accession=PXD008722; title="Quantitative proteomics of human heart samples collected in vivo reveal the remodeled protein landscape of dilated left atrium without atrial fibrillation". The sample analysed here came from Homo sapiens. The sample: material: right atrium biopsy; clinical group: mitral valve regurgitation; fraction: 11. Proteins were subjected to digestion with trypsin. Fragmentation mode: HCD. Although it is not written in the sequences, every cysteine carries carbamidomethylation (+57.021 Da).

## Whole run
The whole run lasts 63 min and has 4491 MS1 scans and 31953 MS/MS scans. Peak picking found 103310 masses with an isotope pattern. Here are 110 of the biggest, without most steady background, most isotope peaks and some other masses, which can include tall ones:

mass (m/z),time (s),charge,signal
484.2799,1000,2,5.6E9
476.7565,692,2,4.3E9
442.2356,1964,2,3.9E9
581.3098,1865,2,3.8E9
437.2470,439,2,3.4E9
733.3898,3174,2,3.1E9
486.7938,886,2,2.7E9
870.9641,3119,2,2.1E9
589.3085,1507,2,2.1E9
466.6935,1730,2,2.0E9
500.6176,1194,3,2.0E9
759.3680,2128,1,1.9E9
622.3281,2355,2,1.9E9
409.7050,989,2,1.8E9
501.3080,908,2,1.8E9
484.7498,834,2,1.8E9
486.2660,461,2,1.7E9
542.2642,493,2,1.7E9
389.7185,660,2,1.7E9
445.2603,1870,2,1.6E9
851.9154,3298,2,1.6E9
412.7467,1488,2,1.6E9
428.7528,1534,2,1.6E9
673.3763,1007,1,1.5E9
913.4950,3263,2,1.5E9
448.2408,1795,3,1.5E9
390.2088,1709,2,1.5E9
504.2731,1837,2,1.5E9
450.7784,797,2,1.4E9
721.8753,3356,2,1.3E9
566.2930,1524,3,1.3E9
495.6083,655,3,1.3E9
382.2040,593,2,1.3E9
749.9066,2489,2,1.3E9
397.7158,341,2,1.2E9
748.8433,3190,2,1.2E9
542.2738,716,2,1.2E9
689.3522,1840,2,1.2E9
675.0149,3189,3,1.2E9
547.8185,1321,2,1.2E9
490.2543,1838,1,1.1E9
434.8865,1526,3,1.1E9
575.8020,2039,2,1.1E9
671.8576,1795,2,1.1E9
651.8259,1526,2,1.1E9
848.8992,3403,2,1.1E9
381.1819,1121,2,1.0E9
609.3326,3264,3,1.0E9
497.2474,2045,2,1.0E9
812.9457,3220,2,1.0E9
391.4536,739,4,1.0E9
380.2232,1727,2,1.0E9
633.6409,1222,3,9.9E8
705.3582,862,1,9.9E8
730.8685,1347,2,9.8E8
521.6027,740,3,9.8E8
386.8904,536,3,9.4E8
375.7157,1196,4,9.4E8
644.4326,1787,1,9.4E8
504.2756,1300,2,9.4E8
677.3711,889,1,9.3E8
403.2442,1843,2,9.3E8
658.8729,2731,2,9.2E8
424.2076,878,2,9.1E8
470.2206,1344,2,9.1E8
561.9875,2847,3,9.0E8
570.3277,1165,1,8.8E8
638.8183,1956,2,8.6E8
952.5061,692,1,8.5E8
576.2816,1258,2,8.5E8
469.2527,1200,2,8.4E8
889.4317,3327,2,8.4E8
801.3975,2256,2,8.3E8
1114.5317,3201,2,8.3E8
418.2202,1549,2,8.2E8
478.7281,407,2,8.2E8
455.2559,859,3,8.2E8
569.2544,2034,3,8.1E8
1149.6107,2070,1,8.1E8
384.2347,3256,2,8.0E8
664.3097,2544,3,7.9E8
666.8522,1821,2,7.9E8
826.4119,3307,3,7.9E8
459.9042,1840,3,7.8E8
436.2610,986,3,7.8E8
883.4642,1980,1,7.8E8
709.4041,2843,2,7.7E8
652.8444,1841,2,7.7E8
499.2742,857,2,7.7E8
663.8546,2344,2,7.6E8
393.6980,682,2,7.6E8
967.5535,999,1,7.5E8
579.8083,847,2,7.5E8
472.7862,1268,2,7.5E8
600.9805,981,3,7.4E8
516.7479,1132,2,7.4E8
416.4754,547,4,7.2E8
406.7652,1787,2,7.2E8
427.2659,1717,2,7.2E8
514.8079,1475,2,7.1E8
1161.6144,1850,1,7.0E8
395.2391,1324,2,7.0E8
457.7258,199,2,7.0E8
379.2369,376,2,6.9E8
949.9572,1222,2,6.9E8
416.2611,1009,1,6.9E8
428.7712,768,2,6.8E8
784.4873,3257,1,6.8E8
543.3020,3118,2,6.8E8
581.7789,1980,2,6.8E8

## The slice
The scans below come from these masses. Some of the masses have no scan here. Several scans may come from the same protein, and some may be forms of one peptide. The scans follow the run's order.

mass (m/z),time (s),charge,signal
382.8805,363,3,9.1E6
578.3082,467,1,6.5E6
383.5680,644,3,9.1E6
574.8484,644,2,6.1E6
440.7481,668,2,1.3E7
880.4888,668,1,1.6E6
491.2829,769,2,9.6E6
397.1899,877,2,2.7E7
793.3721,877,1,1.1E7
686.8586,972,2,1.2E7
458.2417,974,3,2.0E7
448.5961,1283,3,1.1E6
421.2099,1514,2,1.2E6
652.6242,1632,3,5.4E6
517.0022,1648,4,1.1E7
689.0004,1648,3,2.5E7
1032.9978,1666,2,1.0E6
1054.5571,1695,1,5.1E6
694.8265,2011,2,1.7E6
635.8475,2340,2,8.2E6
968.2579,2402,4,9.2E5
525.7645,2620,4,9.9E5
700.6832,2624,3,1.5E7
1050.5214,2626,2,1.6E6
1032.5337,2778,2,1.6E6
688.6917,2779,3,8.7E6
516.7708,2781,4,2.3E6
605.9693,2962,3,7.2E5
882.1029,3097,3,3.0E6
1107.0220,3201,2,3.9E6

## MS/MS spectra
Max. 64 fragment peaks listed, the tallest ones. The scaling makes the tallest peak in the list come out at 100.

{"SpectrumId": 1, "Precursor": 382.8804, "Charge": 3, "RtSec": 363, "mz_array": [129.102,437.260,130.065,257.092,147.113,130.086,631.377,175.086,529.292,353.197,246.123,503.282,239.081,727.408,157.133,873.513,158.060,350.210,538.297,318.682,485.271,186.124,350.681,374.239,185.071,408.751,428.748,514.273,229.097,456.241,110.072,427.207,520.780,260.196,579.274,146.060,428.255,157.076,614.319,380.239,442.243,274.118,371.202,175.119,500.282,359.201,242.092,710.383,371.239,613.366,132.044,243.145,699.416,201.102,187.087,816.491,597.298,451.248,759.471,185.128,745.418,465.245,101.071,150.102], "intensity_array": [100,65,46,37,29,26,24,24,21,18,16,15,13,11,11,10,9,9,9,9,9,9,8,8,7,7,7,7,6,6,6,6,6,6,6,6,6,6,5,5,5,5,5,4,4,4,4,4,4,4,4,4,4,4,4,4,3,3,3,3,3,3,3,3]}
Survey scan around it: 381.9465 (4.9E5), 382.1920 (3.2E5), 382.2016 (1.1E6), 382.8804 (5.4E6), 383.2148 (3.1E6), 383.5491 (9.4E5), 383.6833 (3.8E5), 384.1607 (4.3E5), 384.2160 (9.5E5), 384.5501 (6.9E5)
Plausible peptides: no confident match

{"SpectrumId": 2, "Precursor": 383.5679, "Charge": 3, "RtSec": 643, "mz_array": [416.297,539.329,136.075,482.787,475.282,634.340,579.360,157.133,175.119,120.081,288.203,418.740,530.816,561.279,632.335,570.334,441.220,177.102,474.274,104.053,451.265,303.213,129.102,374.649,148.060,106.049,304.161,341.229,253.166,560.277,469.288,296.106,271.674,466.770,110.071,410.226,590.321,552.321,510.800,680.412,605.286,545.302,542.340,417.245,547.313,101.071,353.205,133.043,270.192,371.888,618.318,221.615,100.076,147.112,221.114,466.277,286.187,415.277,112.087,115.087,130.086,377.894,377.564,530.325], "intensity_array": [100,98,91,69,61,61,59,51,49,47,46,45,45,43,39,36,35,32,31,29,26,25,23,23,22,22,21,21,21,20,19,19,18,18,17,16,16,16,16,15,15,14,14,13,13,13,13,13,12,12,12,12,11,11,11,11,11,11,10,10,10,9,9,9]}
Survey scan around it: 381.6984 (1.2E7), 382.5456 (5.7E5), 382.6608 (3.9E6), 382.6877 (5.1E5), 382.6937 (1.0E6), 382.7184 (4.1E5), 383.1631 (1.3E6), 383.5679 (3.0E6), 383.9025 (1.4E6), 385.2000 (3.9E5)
Plausible peptides:
  ALRQTYIRK (high)
Fragment ions:
immonium Q	101.07
immonium R-NH3	112.09
y1-H2O+	129.10
y1-NH3+	130.09
immonium Y	136.08
y1+	147.11
a2+	157.13
internal-LR	270.19
y2-NH3+	286.19
y2+	303.21
b3+	341.23
prec-H2O+++	377.56
prec-NH3+++	377.89
y3+	416.30
b4+	469.29
y7-NH3++	474.27
y7++	482.79
y8-H2O++	530.33
y8-NH3++	530.82
y8++	539.33
a5+	542.34
b5-H2O+	552.32
b5+	570.33
y4+	579.36
y5+	680.41

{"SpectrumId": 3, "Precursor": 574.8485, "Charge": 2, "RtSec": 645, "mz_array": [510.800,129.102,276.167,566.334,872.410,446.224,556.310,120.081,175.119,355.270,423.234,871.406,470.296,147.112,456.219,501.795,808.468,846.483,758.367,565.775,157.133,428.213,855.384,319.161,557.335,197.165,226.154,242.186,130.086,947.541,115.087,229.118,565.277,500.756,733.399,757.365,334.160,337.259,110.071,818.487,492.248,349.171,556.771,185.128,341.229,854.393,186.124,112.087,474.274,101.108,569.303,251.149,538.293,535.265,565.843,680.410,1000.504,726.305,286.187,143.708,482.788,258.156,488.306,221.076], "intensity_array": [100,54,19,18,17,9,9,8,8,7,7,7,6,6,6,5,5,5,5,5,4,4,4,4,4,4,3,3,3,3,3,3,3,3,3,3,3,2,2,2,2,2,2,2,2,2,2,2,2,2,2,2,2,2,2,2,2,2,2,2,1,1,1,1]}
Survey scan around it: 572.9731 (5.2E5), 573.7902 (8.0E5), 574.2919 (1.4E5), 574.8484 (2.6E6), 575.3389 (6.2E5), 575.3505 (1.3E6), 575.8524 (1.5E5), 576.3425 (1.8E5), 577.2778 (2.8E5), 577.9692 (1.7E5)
The same neutral mass as scan 2, in a different charge state and at about the same time. Shared peaks include scan 2's b3+, y1+, y5+ and y7++.
Plausible peptides:
  ALRQTYIRK (high)
Fragment ions:
immonium K	101.11
immonium R-NH3	112.09
y1-H2O+	129.10
y1-NH3+	130.09
y1+	147.11
a2+	157.13
b2+	185.13
y2-NH3+	286.19
b3+	341.23
y7-NH3++	474.27
y7++	482.79
b8++	501.80
prec-H2O++	565.84
prec-NH3++	566.33
y5+	680.41
b6+	733.40
y6+	808.47
a7+	818.49
b7+	846.48
y7-NH3+	947.54

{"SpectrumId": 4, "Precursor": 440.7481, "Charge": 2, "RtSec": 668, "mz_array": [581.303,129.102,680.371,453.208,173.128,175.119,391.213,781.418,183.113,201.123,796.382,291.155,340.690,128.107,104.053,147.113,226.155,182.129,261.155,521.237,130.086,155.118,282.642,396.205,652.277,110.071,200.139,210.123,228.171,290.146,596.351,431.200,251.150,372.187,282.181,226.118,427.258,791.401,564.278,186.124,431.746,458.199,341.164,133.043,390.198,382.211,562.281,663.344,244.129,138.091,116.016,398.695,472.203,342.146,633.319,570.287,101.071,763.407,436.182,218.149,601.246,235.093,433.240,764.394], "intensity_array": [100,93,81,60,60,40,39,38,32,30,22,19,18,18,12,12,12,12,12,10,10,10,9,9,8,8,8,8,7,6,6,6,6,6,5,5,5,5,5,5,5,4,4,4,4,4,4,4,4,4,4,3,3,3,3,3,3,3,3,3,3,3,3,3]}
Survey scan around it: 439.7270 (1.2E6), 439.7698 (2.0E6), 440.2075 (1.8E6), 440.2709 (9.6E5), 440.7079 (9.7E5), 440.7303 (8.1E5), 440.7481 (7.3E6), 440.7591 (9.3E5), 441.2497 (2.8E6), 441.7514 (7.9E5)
Plausible peptides:
  VTVKYDR (high)
Fragment ions:
a2+	173.13
y1+	175.12
b2-H2O+	183.11
b2+	201.12
internal-VK	228.17
b3-H2O+	282.18
y4-NH3++	282.64
y2+	290.15
y4++	291.16
y5++	340.69
y6-H2O++	382.21
y6++	391.21
prec-H2O++	431.75
y3-NH3+	436.18
y3+	453.21
y4-NH3+	564.28
y4+	581.30
y5-NH3+	663.34
y5+	680.37
y6-H2O+	763.41
y6-NH3+	764.39
y6+	781.42

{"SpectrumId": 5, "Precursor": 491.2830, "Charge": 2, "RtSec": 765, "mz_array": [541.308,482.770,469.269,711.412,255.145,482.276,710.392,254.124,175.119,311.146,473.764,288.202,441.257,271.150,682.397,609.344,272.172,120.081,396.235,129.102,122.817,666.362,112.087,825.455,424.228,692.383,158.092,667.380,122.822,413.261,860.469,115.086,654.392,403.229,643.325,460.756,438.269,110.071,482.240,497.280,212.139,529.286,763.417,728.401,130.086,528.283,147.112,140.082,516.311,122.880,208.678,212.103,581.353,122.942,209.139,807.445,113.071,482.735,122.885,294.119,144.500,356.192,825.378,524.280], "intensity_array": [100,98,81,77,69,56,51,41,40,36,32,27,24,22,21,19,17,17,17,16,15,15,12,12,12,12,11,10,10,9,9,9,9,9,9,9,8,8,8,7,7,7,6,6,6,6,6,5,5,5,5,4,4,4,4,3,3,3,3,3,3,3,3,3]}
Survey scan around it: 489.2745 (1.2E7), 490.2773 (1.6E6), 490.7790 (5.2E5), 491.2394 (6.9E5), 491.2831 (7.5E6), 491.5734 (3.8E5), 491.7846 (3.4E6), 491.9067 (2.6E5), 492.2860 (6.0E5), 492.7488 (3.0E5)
Plausible peptides:
  NRGIPATPR (high)
Fragment ions:
immonium R-NH3	112.09
y1-NH3+	158.09
y1+	175.12
b2-NH3+	254.12
y2-NH3+	255.15
b2+	271.15
y2+	272.17
b3-NH3+	311.15
y3-NH3+	356.19
a4+	413.26
b4-NH3+	424.23
b4+	441.26
prec-H2O++	482.28
prec-NH3++	482.77
y5-NH3+	524.28
y5+	541.31
a6+	581.35
b6+	609.34
y6+	654.39
a7+	682.40
b7-H2O+	692.38
b7+	710.39
y7+	711.41
b8+	807.45

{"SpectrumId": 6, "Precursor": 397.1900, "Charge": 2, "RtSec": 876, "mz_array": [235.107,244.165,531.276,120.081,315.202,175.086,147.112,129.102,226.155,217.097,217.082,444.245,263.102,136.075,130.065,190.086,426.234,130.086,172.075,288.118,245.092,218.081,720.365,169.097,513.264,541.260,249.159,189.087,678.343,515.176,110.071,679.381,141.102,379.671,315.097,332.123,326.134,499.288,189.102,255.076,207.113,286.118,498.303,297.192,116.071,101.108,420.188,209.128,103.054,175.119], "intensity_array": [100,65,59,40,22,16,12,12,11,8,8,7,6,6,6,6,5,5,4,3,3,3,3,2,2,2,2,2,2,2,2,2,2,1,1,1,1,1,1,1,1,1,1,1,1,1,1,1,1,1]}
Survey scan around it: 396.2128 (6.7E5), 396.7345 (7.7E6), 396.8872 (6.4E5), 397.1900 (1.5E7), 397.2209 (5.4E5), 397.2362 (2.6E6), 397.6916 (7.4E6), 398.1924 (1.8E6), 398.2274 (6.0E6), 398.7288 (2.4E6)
Plausible peptides:
  DFSEAPK (high)
Fragment ions:
immonium K	101.11
immonium F	120.08
y1-H2O+	129.10
y1-NH3+	130.09
internal-AP-CO	141.10
y1+	147.11
internal-AP	169.10
internal-SE-CO	189.09
internal-SE	217.08
y2-H2O+	226.16
a2+	235.11
y2+	244.17
b2-H2O+	245.09
b2+	263.10
internal-SEA	288.12
y3-H2O+	297.19
y3+	315.20
b3-H2O+	332.12
y4-H2O+	426.23
y4+	444.25
y5-H2O+	513.26
y5+	531.28
y6+	678.34

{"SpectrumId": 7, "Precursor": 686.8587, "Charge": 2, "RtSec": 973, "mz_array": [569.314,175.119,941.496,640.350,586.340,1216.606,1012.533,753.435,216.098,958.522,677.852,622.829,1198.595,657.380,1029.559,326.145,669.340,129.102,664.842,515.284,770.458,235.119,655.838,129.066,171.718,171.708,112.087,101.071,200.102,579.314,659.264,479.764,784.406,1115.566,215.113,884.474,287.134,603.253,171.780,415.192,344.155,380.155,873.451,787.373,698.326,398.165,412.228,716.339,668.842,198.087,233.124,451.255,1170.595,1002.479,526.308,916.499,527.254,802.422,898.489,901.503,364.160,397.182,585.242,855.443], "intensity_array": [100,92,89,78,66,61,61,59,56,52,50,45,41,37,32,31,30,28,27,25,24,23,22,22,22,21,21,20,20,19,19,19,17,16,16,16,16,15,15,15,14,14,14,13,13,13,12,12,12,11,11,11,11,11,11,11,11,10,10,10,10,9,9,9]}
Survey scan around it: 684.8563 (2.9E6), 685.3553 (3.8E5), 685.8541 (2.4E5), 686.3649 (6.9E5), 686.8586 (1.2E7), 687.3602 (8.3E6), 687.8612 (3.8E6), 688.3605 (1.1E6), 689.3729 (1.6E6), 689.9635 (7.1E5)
Plausible peptides:
  GASQAGMLAPGTRR (high)
Fragment ions:
a2+	101.07
immonium R-NH3	112.09
b2+	129.07
y1+	175.12
b3-H2O+	198.09
internal-QA	200.10
b3+	216.10
internal-ASQ	287.13
b4-H2O+	326.15
b4+	344.16
b5-H2O+	397.18
b5-NH3+	398.17
internal-PGTR	412.23
b5+	415.19
y8++	451.26
y9++	479.76
y10++	515.28
y5-NH3+	569.31
y11++	579.31
b7-H2O+	585.24
y5+	586.34
b7+	603.25
y12++	622.83
y6-NH3+	640.35
y6+	657.38
prec-H2O++	677.85
b8-H2O+	698.33
b8+	716.34
y7-NH3+	753.44
y7+	770.46
b9+	787.37
y8-NH3+	884.47
y8+	901.50
y9-NH3+	941.50
y9+	958.52
y10-NH3+	1012.53
y10+	1029.56
a13+	1170.60
b13+	1198.60

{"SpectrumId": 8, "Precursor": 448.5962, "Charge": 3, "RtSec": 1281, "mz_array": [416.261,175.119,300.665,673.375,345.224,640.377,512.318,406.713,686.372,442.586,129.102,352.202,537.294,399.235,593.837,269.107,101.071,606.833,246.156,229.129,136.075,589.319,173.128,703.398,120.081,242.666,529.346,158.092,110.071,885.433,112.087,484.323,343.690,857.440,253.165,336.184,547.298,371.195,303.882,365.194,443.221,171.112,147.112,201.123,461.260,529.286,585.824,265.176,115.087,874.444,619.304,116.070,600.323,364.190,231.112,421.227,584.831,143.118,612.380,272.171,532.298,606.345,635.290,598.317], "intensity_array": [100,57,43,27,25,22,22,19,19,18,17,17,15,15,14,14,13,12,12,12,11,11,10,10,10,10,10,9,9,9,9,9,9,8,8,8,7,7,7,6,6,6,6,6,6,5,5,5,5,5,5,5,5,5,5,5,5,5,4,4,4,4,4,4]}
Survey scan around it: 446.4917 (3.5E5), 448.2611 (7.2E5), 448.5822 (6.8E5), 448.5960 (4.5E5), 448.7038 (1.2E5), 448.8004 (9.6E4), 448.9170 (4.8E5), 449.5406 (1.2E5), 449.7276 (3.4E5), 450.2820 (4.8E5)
Plausible peptides:
  IREIQPGAFRR with an M+1 precursor (high)
Fragment ions:
immonium Q	101.07
immonium R-NH3	112.09
immonium F	120.08
y1-NH3+	158.09
y1+	175.12
b2-NH3+	253.17
y6-NH3++	343.69
y6++	352.20
internal-EIQ	371.20
b3+	399.24
prec-NH3+++	442.59
y3-NH3+	461.26
a4+	484.32
b4+	512.32
internal-PGAFR	529.29
y4-NH3+	532.30
y9++	537.29
b10++	584.83
y5-NH3+	589.32
y5+	606.35
y10-NH3++	606.83
a5+	612.38
b5+	640.38
y6-NH3+	686.37
y6+	703.40

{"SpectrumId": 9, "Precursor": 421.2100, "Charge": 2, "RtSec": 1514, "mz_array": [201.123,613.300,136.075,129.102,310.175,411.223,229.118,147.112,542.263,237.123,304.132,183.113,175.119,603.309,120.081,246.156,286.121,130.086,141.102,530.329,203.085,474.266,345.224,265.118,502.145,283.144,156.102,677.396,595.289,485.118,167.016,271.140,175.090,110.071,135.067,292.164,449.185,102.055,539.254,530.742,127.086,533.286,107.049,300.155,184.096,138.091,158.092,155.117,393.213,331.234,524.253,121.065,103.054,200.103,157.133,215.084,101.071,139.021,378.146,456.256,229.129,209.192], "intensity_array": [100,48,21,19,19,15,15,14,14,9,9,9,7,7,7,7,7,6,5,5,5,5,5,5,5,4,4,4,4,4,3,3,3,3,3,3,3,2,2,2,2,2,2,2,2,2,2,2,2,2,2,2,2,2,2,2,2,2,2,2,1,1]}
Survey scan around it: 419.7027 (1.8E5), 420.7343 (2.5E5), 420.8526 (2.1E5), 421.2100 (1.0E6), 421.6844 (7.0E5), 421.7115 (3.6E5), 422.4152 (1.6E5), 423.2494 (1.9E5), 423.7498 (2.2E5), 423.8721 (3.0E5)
Plausible peptides:
  DLAMTYK (high)
Fragment ions:
y1-H2O+	129.10
y1-NH3+	130.09
immonium Y	136.08
y1+	147.11
internal-AM-CO	175.09
a2+	201.12
internal-AM	203.09
b2+	229.12
internal-TY-CO	237.12
internal-TY	265.12
internal-AMT-H2O	286.12
y2-H2O+	292.16
b3+	300.16
internal-AMT	304.13
y2+	310.18
y3-H2O+	393.21
y3+	411.22
y4-H2O+	524.25
y4+	542.26
y5-H2O+	595.29
y5+	613.30

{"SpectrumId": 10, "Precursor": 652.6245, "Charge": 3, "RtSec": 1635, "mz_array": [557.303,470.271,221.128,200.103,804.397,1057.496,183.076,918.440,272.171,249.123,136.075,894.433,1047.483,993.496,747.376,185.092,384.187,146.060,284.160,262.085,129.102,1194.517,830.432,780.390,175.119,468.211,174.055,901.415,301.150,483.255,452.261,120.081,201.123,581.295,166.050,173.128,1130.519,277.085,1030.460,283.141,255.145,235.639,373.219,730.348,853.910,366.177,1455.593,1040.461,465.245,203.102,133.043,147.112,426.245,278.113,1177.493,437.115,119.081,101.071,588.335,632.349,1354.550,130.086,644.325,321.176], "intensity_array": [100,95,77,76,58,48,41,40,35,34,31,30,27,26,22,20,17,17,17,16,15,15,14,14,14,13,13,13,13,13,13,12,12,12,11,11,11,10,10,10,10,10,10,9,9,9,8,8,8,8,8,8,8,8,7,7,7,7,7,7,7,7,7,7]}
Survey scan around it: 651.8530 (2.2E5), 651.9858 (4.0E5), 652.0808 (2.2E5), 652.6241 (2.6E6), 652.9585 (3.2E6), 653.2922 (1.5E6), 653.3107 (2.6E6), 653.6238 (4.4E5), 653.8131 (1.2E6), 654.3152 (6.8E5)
Plausible peptides:
  AQTTVTCM[Oxidation]ENGW[Trp->Kynurenin]SPTPR (fairly high)
Fragment ions:
immonium Q	101.07
immonium C(cam)	133.04
internal-TV-CO	173.13
y1+	175.12
b2-NH3+	183.08
internal-SP	185.09
b2+	200.10
internal-TV	201.12
internal-TT	203.10
y4++	235.64
y2-NH3+	255.15
internal-TC	262.09
y2+	272.17
internal-M[Oxidation]E	277.09
internal-W[Trp->Kynurenin]S	278.11
b3-H2O+	283.14
b3+	301.15
y3+	373.22
b4-H2O+	384.19
internal-CM[Oxidation]E	437.12
y4-H2O+	452.26
y4+	470.27
b5-H2O+	483.26
y5+	557.30
y6-NH3+	730.35
y6+	747.38
y7+	804.40
y8-NH3+	901.42
y8+	918.44
y9-NH3+	1030.46
y9+	1047.48
y10-CH4SO+	1130.52
y10-NH3+	1177.49
y10+	1194.52
y11+	1354.55
y12+	1455.59

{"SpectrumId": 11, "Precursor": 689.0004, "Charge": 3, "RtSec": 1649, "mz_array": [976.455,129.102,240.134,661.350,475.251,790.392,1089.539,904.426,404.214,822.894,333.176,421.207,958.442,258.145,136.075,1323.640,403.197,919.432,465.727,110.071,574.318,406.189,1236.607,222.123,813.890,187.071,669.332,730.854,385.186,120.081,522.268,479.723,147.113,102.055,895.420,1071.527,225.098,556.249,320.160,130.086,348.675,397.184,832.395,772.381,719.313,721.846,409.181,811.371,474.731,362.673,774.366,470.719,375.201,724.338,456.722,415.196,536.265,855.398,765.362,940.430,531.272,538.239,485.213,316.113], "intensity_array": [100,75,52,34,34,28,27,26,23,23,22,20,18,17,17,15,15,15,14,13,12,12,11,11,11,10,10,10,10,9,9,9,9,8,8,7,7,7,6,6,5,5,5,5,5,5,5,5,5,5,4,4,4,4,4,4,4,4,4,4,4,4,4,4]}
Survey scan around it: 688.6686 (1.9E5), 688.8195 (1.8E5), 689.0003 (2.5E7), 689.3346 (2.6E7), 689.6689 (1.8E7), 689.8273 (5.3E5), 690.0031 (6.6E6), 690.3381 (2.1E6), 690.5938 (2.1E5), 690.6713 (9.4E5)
Plausible peptides:
  EKYPSHSFIGEESVAAGEK (high)
Fragment ions:
a1+	102.06
immonium H	110.07
immonium F	120.08
y1-H2O+	129.10
y1-NH3+	130.09
immonium Y	136.08
y1+	147.11
internal-GE	187.07
internal-SH	225.10
b2-H2O+	240.13
b2+	258.15
internal-GEE	316.11
y3+	333.18
b6-H2O++	362.67
b3-H2O+	403.20
y4+	404.21
b7-H2O++	406.19
internal-PSHS	409.18
b7++	415.20
b3+	421.21
y5+	475.25
b8-H2O++	479.72
internal-YPSH	485.21
b9-H2O++	536.27
internal-PSHSF	556.25
y6+	574.32
y7+	661.35
internal-PSHSFI	669.33
y14-H2O++	721.85
b6-H2O+	724.34
y14++	730.85
y15-H2O++	765.36
y8-H2O+	772.38
y15++	774.37
y8+	790.39
b7-H2O+	811.37
y16-H2O++	813.89
y16++	822.89
b17++	895.42
y17++	904.43
y9+	919.43
b8-H2O+	958.44
b8+	976.46
b9-H2O+	1071.53
b9+	1089.54
y12+	1236.61
y13+	1323.64

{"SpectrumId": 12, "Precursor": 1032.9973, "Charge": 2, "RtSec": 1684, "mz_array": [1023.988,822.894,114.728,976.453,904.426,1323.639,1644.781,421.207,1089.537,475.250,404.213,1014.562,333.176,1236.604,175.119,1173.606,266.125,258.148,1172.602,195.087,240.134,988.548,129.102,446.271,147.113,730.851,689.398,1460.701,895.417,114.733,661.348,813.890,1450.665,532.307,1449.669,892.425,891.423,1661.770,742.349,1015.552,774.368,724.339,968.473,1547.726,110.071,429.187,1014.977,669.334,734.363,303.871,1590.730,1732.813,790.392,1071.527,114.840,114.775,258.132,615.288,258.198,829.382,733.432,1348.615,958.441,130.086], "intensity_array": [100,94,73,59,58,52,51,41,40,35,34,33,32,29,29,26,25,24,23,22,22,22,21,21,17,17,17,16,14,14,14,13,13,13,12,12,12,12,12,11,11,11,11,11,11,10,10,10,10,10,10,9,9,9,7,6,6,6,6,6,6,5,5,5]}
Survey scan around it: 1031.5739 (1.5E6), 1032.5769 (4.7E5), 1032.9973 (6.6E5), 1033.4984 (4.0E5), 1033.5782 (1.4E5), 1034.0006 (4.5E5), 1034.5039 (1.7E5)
The same neutral mass as scan 11, in a different charge state. Recurring here: that scan's y7+, y8+, y12+, y13+, y14++, y15++, y16++ and y17++.
Plausible peptides:
  EKYPSHSFIGEESVAAGEK (high)
Fragment ions:
immonium H	110.07
y1-H2O+	129.10
y1-NH3+	130.09
y1+	147.11
b2-H2O+	240.13
b2+	258.15
y3+	333.18
y4+	404.21
b3+	421.21
y5+	475.25
y7+	661.35
internal-PSHSFI	669.33
b6-H2O+	724.34
y14++	730.85
b6+	742.35
y15++	774.37
y8+	790.39
y16-H2O++	813.89
y16++	822.89
b7+	829.38
b17++	895.42
y17++	904.43
b8-H2O+	958.44
y18++	968.47
b8+	976.45
prec-H2O++	1023.99
b9-H2O+	1071.53
b9+	1089.54
y12+	1236.60
y13+	1323.64
y14+	1460.70
y15+	1547.73
b14+	1590.73
y16+	1644.78
b15+	1661.77
b16+	1732.81

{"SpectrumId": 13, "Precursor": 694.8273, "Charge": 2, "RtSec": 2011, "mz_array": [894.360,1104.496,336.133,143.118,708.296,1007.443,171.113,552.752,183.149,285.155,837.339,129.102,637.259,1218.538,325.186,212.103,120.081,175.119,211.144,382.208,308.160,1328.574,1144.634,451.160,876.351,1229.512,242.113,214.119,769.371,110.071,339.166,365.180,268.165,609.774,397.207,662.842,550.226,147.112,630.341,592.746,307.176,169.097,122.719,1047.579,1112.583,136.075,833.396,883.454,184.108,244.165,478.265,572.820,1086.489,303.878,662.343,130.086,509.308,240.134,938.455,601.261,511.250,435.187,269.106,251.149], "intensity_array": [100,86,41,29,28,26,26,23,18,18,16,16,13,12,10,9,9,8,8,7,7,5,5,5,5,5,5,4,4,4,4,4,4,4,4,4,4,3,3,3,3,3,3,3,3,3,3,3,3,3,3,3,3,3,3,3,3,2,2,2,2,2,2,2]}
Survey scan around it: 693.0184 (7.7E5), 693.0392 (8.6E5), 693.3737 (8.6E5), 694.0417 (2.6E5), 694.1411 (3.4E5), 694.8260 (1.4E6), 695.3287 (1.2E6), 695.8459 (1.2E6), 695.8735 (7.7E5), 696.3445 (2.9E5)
Plausible peptides: unidentified

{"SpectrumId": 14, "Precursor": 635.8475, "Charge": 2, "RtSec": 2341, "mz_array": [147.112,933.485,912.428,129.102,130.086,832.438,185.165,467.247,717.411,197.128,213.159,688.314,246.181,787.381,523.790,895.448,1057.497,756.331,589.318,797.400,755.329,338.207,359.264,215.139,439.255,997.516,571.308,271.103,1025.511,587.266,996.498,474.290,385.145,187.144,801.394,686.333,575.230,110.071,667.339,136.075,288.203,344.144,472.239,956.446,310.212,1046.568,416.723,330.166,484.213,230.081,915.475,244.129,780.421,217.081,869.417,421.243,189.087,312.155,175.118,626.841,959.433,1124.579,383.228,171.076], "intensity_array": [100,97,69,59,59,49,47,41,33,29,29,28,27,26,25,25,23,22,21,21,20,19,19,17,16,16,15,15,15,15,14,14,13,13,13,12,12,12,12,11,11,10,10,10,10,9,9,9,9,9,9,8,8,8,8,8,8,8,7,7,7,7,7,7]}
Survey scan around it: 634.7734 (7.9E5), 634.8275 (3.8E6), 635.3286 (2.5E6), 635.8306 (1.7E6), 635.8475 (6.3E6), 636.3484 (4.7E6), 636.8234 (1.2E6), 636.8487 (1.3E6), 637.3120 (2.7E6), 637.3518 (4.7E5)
Plausible peptides:
  [Gln->pyro-Glu]-QIITDKDDLVK (high)
Fragment ions:
y1-H2O+	129.10
y1-NH3+	130.09
y1+	147.11
internal-LV-CO	185.17
internal-IT-CO	187.14
internal-TD-CO	189.09
a2+	197.13
internal-LV	213.16
internal-IT	215.14
internal-TD	217.08
internal-DK	244.13
y2+	246.18
a3+	310.21
internal-ITD-H2O	312.16
internal-ITD	330.17
b3+	338.21
internal-DDL	344.14
y3+	359.26
y7++	416.72
b4-H2O+	421.24
b4+	439.26
y8++	467.25
internal-KDDL	472.24
y4+	474.29
y9++	523.79
y5-H2O+	571.31
y5+	589.32
prec-H2O++	626.84
y6+	717.41
b7+	797.40
y7+	832.44
b8+	912.43
y8-H2O+	915.48
y8+	933.49
a9+	997.52
b9+	1025.51
y9+	1046.57
b10+	1124.58

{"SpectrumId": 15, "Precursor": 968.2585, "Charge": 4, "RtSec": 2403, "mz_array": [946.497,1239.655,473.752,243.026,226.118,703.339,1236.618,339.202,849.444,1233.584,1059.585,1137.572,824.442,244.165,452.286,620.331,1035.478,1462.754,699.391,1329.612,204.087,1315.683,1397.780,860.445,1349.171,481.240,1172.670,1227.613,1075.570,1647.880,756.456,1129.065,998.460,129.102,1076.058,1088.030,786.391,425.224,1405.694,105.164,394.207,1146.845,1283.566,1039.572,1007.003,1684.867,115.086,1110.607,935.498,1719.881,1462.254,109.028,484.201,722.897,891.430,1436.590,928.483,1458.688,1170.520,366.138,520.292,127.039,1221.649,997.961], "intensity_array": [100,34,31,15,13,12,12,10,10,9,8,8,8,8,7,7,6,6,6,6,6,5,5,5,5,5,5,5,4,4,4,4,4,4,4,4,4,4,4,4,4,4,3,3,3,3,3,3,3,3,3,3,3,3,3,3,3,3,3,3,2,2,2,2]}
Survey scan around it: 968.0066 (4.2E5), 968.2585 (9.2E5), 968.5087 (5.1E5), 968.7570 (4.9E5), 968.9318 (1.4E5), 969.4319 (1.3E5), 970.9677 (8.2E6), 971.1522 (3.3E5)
Plausible peptides:
  LKVKEASPADAEPPQASPGQGAGSPTPQLLPPIEEHPK with an M+1 precursor (fairly high)
Fragment ions:
y1-H2O+	129.10
internal-PQ	226.12
y2+	244.17
internal-PQL	339.20
internal-PPQA	394.21
y7++	425.22
internal-PQLL	452.29
y8++	473.75
internal-PPQAS	481.24
internal-PADAE	484.20
b10++	520.29
b12++	620.33
y12++	699.39
internal-PPIEEH	703.34
b7+	756.46
y7+	849.44
b17++	860.45
y8-H2O+	928.48
y8+	946.50
b10+	1039.57
y9+	1059.59
y21++	1075.57
b11+	1110.61
b24-NH3++	1129.07
b24++	1137.57
y10+	1172.67
b12-H2O+	1221.65
b26-H2O++	1227.61
b26++	1236.62
b12+	1239.66
y26++	1315.68
b28++	1349.17
y12+	1397.78
b29++	1405.69
b30++	1462.25
b30++ iso1	1462.75
b17+	1719.88

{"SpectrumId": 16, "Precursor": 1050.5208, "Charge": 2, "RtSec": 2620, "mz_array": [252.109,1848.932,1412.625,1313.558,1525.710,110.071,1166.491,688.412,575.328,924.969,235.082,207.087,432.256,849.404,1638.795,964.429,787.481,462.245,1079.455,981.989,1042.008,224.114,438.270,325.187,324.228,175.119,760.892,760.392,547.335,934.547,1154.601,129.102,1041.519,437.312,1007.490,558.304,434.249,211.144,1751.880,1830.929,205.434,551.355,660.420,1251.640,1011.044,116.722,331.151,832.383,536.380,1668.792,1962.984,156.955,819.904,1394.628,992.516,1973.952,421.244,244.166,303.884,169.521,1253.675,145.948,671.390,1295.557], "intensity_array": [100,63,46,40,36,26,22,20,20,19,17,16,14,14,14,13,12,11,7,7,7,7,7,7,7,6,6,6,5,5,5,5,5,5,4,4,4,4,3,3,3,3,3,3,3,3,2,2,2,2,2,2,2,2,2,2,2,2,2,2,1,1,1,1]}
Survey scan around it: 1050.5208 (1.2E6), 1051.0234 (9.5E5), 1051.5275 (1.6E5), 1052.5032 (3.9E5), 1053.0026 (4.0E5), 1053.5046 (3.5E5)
Plausible peptides:
  HNPLLIVFSDDQSSDKER (high)
Fragment ions:
immonium H	110.07
y1+	175.12
internal-PL	211.14
a2+	224.11
b2-NH3+	235.08
b2+	252.11
internal-PLL	324.23
internal-NPL	325.19
b3-H2O+	331.15
y3+	432.26
a4+	434.25
internal-PLLI	437.31
internal-NPLL	438.27
b4+	462.25
internal-PLLIV	536.38
a5+	547.34
b5-NH3+	558.30
b5+	575.33
a6+	660.42
b6-NH3+	671.39
b6+	688.41
b7+	787.48
y14++	819.90
y7-NH3+	832.38
y7+	849.40
y16++	924.97
b8+	934.55
y8+	964.43
y17++	981.99
prec-H2O++	1041.52
prec-NH3++	1042.01
y9+	1079.46
y10+	1166.49
b11+	1251.64
y11-H2O+	1295.56
y11+	1313.56
y12-H2O+	1394.63
y12+	1412.63
y13+	1525.71
y14+	1638.80
b15+	1668.79
y15+	1751.88
y16-H2O+	1830.93
y16+	1848.93
y17+	1962.98

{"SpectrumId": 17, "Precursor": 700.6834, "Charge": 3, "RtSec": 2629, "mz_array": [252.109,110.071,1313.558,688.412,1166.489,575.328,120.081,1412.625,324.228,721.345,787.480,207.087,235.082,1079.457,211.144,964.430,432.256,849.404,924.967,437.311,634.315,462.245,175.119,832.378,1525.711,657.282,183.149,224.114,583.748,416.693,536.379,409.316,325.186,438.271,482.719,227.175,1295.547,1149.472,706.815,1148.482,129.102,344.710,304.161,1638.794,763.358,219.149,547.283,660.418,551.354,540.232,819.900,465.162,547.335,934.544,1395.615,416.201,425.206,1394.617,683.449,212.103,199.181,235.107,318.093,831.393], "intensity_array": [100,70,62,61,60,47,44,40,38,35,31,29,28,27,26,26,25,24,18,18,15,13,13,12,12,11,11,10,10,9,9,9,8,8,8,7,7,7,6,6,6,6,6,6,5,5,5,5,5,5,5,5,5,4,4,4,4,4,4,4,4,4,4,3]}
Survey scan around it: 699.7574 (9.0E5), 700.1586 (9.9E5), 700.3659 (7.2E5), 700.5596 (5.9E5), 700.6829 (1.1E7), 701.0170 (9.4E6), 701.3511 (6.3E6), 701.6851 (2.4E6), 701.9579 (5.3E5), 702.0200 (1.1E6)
Same neutral mass as scan 16, at another charge and at about the same time. The peaks in common include scan 16's y9+, y10+, y11+, y12+, y13+, y14+, y14++ and y16++.
Plausible peptides:
  HNPLLIVFSDDQSSDKER (high)
Fragment ions:
immonium H	110.07
immonium F	120.08
y1+	175.12
internal-PL-CO	183.15
internal-LL-CO	199.18
internal-PL	211.14
internal-NP	212.10
a2+	224.11
internal-LL	227.18
b2-NH3+	235.08
internal-FS	235.11
b2+	252.11
y2+	304.16
internal-SDD	318.09
internal-PLL	324.23
internal-NPL	325.19
b6++	344.71
y7-H2O++	416.20
y7-NH3++	416.69
y7++	425.21
y3+	432.26
internal-PLLI	437.31
internal-NPLL	438.27
b4+	462.25
internal-FSDD	465.16
y8++	482.72
internal-PLLIV	536.38
y9++	540.23
y4+	547.28
a5+	547.34
b5+	575.33
y10++	583.75
y5+	634.32
y11++	657.28
a6+	660.42
internal-PLLIVF	683.45
b6+	688.41
y12++	706.82
y6+	721.35
y13++	763.36
b7+	787.48
y14++	819.90
y7-H2O+	831.39
y7-NH3+	832.38
y7+	849.40
y16++	924.97
b8+	934.54
y8+	964.43
y9+	1079.46
y10-H2O+	1148.48
y10-NH3+	1149.47
y10+	1166.49
y11-H2O+	1295.55
y11+	1313.56
y12-H2O+	1394.62
y12-H2O+ iso1	1395.62
y12+	1412.63
y13+	1525.71
y14+	1638.79

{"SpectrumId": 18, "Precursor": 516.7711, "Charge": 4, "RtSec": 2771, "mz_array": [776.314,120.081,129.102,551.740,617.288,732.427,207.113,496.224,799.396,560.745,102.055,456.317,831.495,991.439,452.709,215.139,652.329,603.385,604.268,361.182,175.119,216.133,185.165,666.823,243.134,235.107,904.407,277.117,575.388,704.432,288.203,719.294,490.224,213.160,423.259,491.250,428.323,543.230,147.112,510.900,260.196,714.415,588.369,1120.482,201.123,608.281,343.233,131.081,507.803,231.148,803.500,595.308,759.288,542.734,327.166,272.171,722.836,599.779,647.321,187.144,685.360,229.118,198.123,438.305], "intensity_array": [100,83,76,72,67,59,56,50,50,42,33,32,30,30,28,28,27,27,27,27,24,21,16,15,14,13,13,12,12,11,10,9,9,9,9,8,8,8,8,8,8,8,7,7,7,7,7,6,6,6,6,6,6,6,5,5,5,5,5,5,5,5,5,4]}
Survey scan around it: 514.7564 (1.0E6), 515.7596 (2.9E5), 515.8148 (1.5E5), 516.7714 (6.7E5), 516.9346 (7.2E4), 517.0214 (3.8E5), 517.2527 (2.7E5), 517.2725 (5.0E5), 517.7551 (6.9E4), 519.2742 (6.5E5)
Plausible peptides:
  KITIFEVLESKGDNEGER (high)
Fragment ions:
immonium E	102.06
immonium F	120.08
y1+	175.12
internal-VL-CO	185.17
internal-IT-CO	187.14
internal-SK-H2O	198.12
internal-EV-CO	201.12
internal-VL	213.16
internal-IT	215.14
internal-SK	216.13
internal-EV	229.12
internal-LE	243.13
internal-FE	277.12
b3+	343.23
y3+	361.18
a4+	428.32
b4-H2O+	438.31
y8++	452.71
b4+	456.32
y4+	490.22
internal-TIFE	491.25
y9++	496.22
y10-H2O++	551.74
y10++	560.75
a5+	575.39
b5+	603.39
y5+	604.27
y11-H2O++	608.28
y11++	617.29
y12++	666.82
a6+	704.43
b6-H2O+	714.42
y6+	719.29
y13-NH3++	722.84
b6+	732.43
y7-NH3+	759.29
y7+	776.31
a7+	803.50
b7+	831.50
y8+	904.41
y9+	991.44
y10+	1120.48

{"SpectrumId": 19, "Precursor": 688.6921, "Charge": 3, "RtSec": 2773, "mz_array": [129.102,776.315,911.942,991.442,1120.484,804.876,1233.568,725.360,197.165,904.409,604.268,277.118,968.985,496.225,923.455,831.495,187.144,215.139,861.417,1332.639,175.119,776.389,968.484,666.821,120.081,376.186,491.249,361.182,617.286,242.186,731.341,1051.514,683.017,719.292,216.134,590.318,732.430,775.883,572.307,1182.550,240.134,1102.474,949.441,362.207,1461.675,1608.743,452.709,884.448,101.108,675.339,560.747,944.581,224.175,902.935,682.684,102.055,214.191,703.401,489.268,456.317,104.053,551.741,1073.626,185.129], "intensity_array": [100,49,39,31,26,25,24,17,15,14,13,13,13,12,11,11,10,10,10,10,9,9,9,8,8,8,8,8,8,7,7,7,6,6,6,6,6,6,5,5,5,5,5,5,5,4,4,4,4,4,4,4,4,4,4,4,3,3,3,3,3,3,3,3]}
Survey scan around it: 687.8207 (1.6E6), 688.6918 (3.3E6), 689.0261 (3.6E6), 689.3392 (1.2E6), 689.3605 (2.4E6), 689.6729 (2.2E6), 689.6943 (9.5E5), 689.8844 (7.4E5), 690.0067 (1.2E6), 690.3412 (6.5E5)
The same neutral mass as scan 18, in a different charge state and at about the same time. The peaks in common include that scan's y8+, y8++, y9+, y9++, y10+, y10++, y11++ and y12++.
Plausible peptides:
  KITIFEVLESKGDNEGER (high)
Fragment ions:
a1+	101.11
immonium E	102.06
immonium F	120.08
y1+	175.12
internal-IT-CO	187.14
a2+	214.19
internal-IT	215.14
internal-SK	216.13
b2-H2O+	224.18
b2+	242.19
internal-FE	277.12
y3+	361.18
internal-TIF	362.21
internal-FEV	376.19
y8++	452.71
b4+	456.32
internal-IFEV	489.27
internal-TIFE	491.25
y9++	496.23
y10-H2O++	551.74
y10++	560.75
y5+	604.27
y11++	617.29
y12++	666.82
prec-H2O+++	682.68
prec-NH3+++	683.02
y6+	719.29
y13++	731.34
b6+	732.43
y7+	776.32
y14++	804.88
b7+	831.50
y15++	861.42
y16-H2O++	902.94
y8+	904.41
y16++	911.94
b8+	944.58
y17++	968.48
y17++ iso1	968.99
y9+	991.44
b9+	1073.63
y10-H2O+	1102.47
y10+	1120.48
y11+	1233.57
y12+	1332.64
y13+	1461.68
y14+	1608.74

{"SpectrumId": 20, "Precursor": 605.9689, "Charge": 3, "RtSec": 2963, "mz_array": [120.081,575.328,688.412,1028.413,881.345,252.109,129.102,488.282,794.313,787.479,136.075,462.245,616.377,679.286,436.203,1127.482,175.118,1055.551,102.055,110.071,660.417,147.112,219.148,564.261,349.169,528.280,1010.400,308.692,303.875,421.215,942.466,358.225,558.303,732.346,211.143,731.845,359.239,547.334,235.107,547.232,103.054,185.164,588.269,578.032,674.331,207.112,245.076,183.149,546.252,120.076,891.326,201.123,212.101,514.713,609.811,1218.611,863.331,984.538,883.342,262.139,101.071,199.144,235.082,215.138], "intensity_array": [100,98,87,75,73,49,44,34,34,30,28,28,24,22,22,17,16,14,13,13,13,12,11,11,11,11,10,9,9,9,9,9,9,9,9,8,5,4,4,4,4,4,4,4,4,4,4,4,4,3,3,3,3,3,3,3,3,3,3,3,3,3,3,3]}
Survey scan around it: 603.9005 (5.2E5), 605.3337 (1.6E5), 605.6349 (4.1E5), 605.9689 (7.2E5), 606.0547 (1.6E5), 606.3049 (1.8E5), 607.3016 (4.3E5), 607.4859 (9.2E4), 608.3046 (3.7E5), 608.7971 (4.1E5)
Plausible peptides:
  HNPLLIVFSDDQSSDK with an M+1 precursor (high)
Fragment ions:
immonium Q	101.07
immonium H	110.07
immonium F	120.08
y1-H2O+	129.10
y1+	147.11
internal-PL-CO	183.15
internal-FS-CO	207.11
internal-PL	211.14
internal-NP	212.10
b2-NH3+	235.08
internal-FS	235.11
b2+	252.11
y2+	262.14
y4+	436.20
b4+	462.25
y9++	514.71
y5-H2O+	546.25
y5-NH3+	547.23
a5+	547.33
b5-NH3+	558.30
y5+	564.26
b5+	575.33
a6+	660.42
y6+	679.29
b6+	688.41
b7+	787.48
y7+	794.31
y8-H2O+	863.33
y8+	881.35
y9-H2O+	1010.40
y9+	1028.41
y10+	1127.48

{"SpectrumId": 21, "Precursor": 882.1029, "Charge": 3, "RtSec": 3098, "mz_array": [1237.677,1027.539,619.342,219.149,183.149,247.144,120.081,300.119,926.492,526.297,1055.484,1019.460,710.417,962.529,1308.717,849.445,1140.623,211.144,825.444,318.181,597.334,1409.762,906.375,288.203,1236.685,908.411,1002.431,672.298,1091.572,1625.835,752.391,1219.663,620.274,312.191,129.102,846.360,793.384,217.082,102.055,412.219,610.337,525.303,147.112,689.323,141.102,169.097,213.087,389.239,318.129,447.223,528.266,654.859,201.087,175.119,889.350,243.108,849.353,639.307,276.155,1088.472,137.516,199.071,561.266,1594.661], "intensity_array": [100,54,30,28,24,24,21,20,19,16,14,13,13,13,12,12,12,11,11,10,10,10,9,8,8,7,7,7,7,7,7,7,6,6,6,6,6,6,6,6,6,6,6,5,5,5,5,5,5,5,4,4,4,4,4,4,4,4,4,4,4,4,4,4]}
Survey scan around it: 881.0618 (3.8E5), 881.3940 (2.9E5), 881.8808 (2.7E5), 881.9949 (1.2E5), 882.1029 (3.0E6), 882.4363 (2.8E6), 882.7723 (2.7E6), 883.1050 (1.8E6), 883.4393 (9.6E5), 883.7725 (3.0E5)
Plausible peptides:
  VFAENQCGLSETAPITTDLAHIQ[Deamidated]K (high)
Fragment ions:
immonium E	102.06
immonium F	120.08
y1-H2O+	129.10
internal-AP-CO	141.10
y1+	147.11
internal-AP	169.10
internal-PI-CO	183.15
internal-SE-H2O	199.07
internal-AE	201.09
internal-PI	211.14
internal-SE	217.08
a2+	219.15
internal-NQ	243.11
b2+	247.14
y2+	276.16
internal-SET-H2O	300.12
internal-PIT	312.19
internal-SET	318.13
b3+	318.18
y3+	389.24
b4+	447.22
y4+	526.30
internal-PITTD	528.27
b5+	561.27
y5+	597.33
y11-H2O++	610.34
y11++	619.34
y12++	654.86
b6-NH3+	672.30
b6+	689.32
y6+	710.42
y7+	825.44
b7+	849.35
b8-NH3+	889.35
b8+	906.38
y8+	926.49
b9-NH3+	1002.43
b9+	1019.46
y9+	1027.54
b10-H2O+	1088.47
y10+	1140.62
y11-H2O+	1219.66
y11+	1237.68
y12+	1308.72
y13+	1409.76
y15+	1625.84

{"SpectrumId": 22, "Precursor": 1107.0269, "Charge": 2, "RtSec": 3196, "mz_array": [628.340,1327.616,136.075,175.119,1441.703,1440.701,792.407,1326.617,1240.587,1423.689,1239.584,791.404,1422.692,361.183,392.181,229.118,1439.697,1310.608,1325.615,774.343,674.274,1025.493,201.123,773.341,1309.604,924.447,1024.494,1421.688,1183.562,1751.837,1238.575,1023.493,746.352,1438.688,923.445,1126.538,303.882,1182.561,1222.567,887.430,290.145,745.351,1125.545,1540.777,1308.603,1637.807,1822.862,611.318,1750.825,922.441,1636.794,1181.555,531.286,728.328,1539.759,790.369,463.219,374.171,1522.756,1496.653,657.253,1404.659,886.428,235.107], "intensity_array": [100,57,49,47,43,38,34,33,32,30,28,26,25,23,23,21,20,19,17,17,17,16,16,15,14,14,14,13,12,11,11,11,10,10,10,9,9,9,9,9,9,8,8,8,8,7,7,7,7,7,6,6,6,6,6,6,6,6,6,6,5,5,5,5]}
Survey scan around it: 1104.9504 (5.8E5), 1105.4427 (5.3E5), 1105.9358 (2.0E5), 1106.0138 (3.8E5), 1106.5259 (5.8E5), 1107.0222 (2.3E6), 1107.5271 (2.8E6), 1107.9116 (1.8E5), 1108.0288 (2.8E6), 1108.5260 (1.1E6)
Plausible peptides: unidentified

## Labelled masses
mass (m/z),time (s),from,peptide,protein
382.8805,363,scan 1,unassigned,-
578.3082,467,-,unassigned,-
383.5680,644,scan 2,ALRQTYIRK,MYBPHL
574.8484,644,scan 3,ALRQTYIRK,MYBPHL
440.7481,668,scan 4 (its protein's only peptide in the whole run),VTVKYDR,PPP1R14C (or a close relative) (rests on one peptide)
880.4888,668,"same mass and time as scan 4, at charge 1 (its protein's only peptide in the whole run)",VTVKYDR,PPP1R14C (or a close relative) (rests on one peptide)
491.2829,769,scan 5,NRGIPATPR,AGL
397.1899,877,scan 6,DFSEAPK,MYBPHL
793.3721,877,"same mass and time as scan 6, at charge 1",DFSEAPK,MYBPHL
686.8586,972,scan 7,GASQAGMLAPGTRR,CNN3
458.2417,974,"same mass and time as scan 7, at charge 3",GASQAGMLAPGTRR,CNN3
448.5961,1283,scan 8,IREIQPGAFRR with an M+1 precursor,PXDN
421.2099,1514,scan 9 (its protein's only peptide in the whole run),DLAMTYK,NDE1 (rests on one peptide)
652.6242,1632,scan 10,AQTTVTCM[Oxidation]ENGW[Trp->Kynurenin]SPTPR,CFH
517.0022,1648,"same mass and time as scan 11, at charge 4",EKYPSHSFIGEESVAAGEK,IMPA1
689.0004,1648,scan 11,EKYPSHSFIGEESVAAGEK,IMPA1
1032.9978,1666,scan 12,EKYPSHSFIGEESVAAGEK,IMPA1
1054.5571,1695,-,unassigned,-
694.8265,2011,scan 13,unassigned,-
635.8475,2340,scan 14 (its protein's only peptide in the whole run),[Gln->pyro-Glu]-QIITDKDDLVK,VPS37A (rests on one peptide)
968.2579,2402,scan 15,LKVKEASPADAEPPQASPGQGAGSPTPQLLPPIEEHPK with an M+1 precursor,MYBPHL
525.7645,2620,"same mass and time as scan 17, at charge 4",HNPLLIVFSDDQSSDKER,BMP10
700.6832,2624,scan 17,HNPLLIVFSDDQSSDKER,BMP10
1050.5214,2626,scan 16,HNPLLIVFSDDQSSDKER,BMP10
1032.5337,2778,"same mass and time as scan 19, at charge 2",KITIFEVLESKGDNEGER,BMP10
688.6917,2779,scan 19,KITIFEVLESKGDNEGER,BMP10
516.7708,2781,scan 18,KITIFEVLESKGDNEGER,BMP10
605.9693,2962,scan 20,HNPLLIVFSDDQSSDK with an M+1 precursor,BMP10
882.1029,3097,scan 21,VFAENQCGLSETAPITTDLAHIQ[Deamidated]K,MYBPHL
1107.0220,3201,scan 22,unassigned,-

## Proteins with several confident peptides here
- Scans 2, 3, 6, 15 and 21: 4 peptides of Myosin-binding protein H-like (MYBPHL, A2RUH7). These scans cover residues 15-52, 58-66, 219-242 and 256-262 of its 354 residues.
- Scans 16, 17, 18, 19 and 20: 3 peptides of Bone morphogenetic protein 10 (BMP10, O95393). These scans cover residues 164-181 and 249-266 of its 424 residues.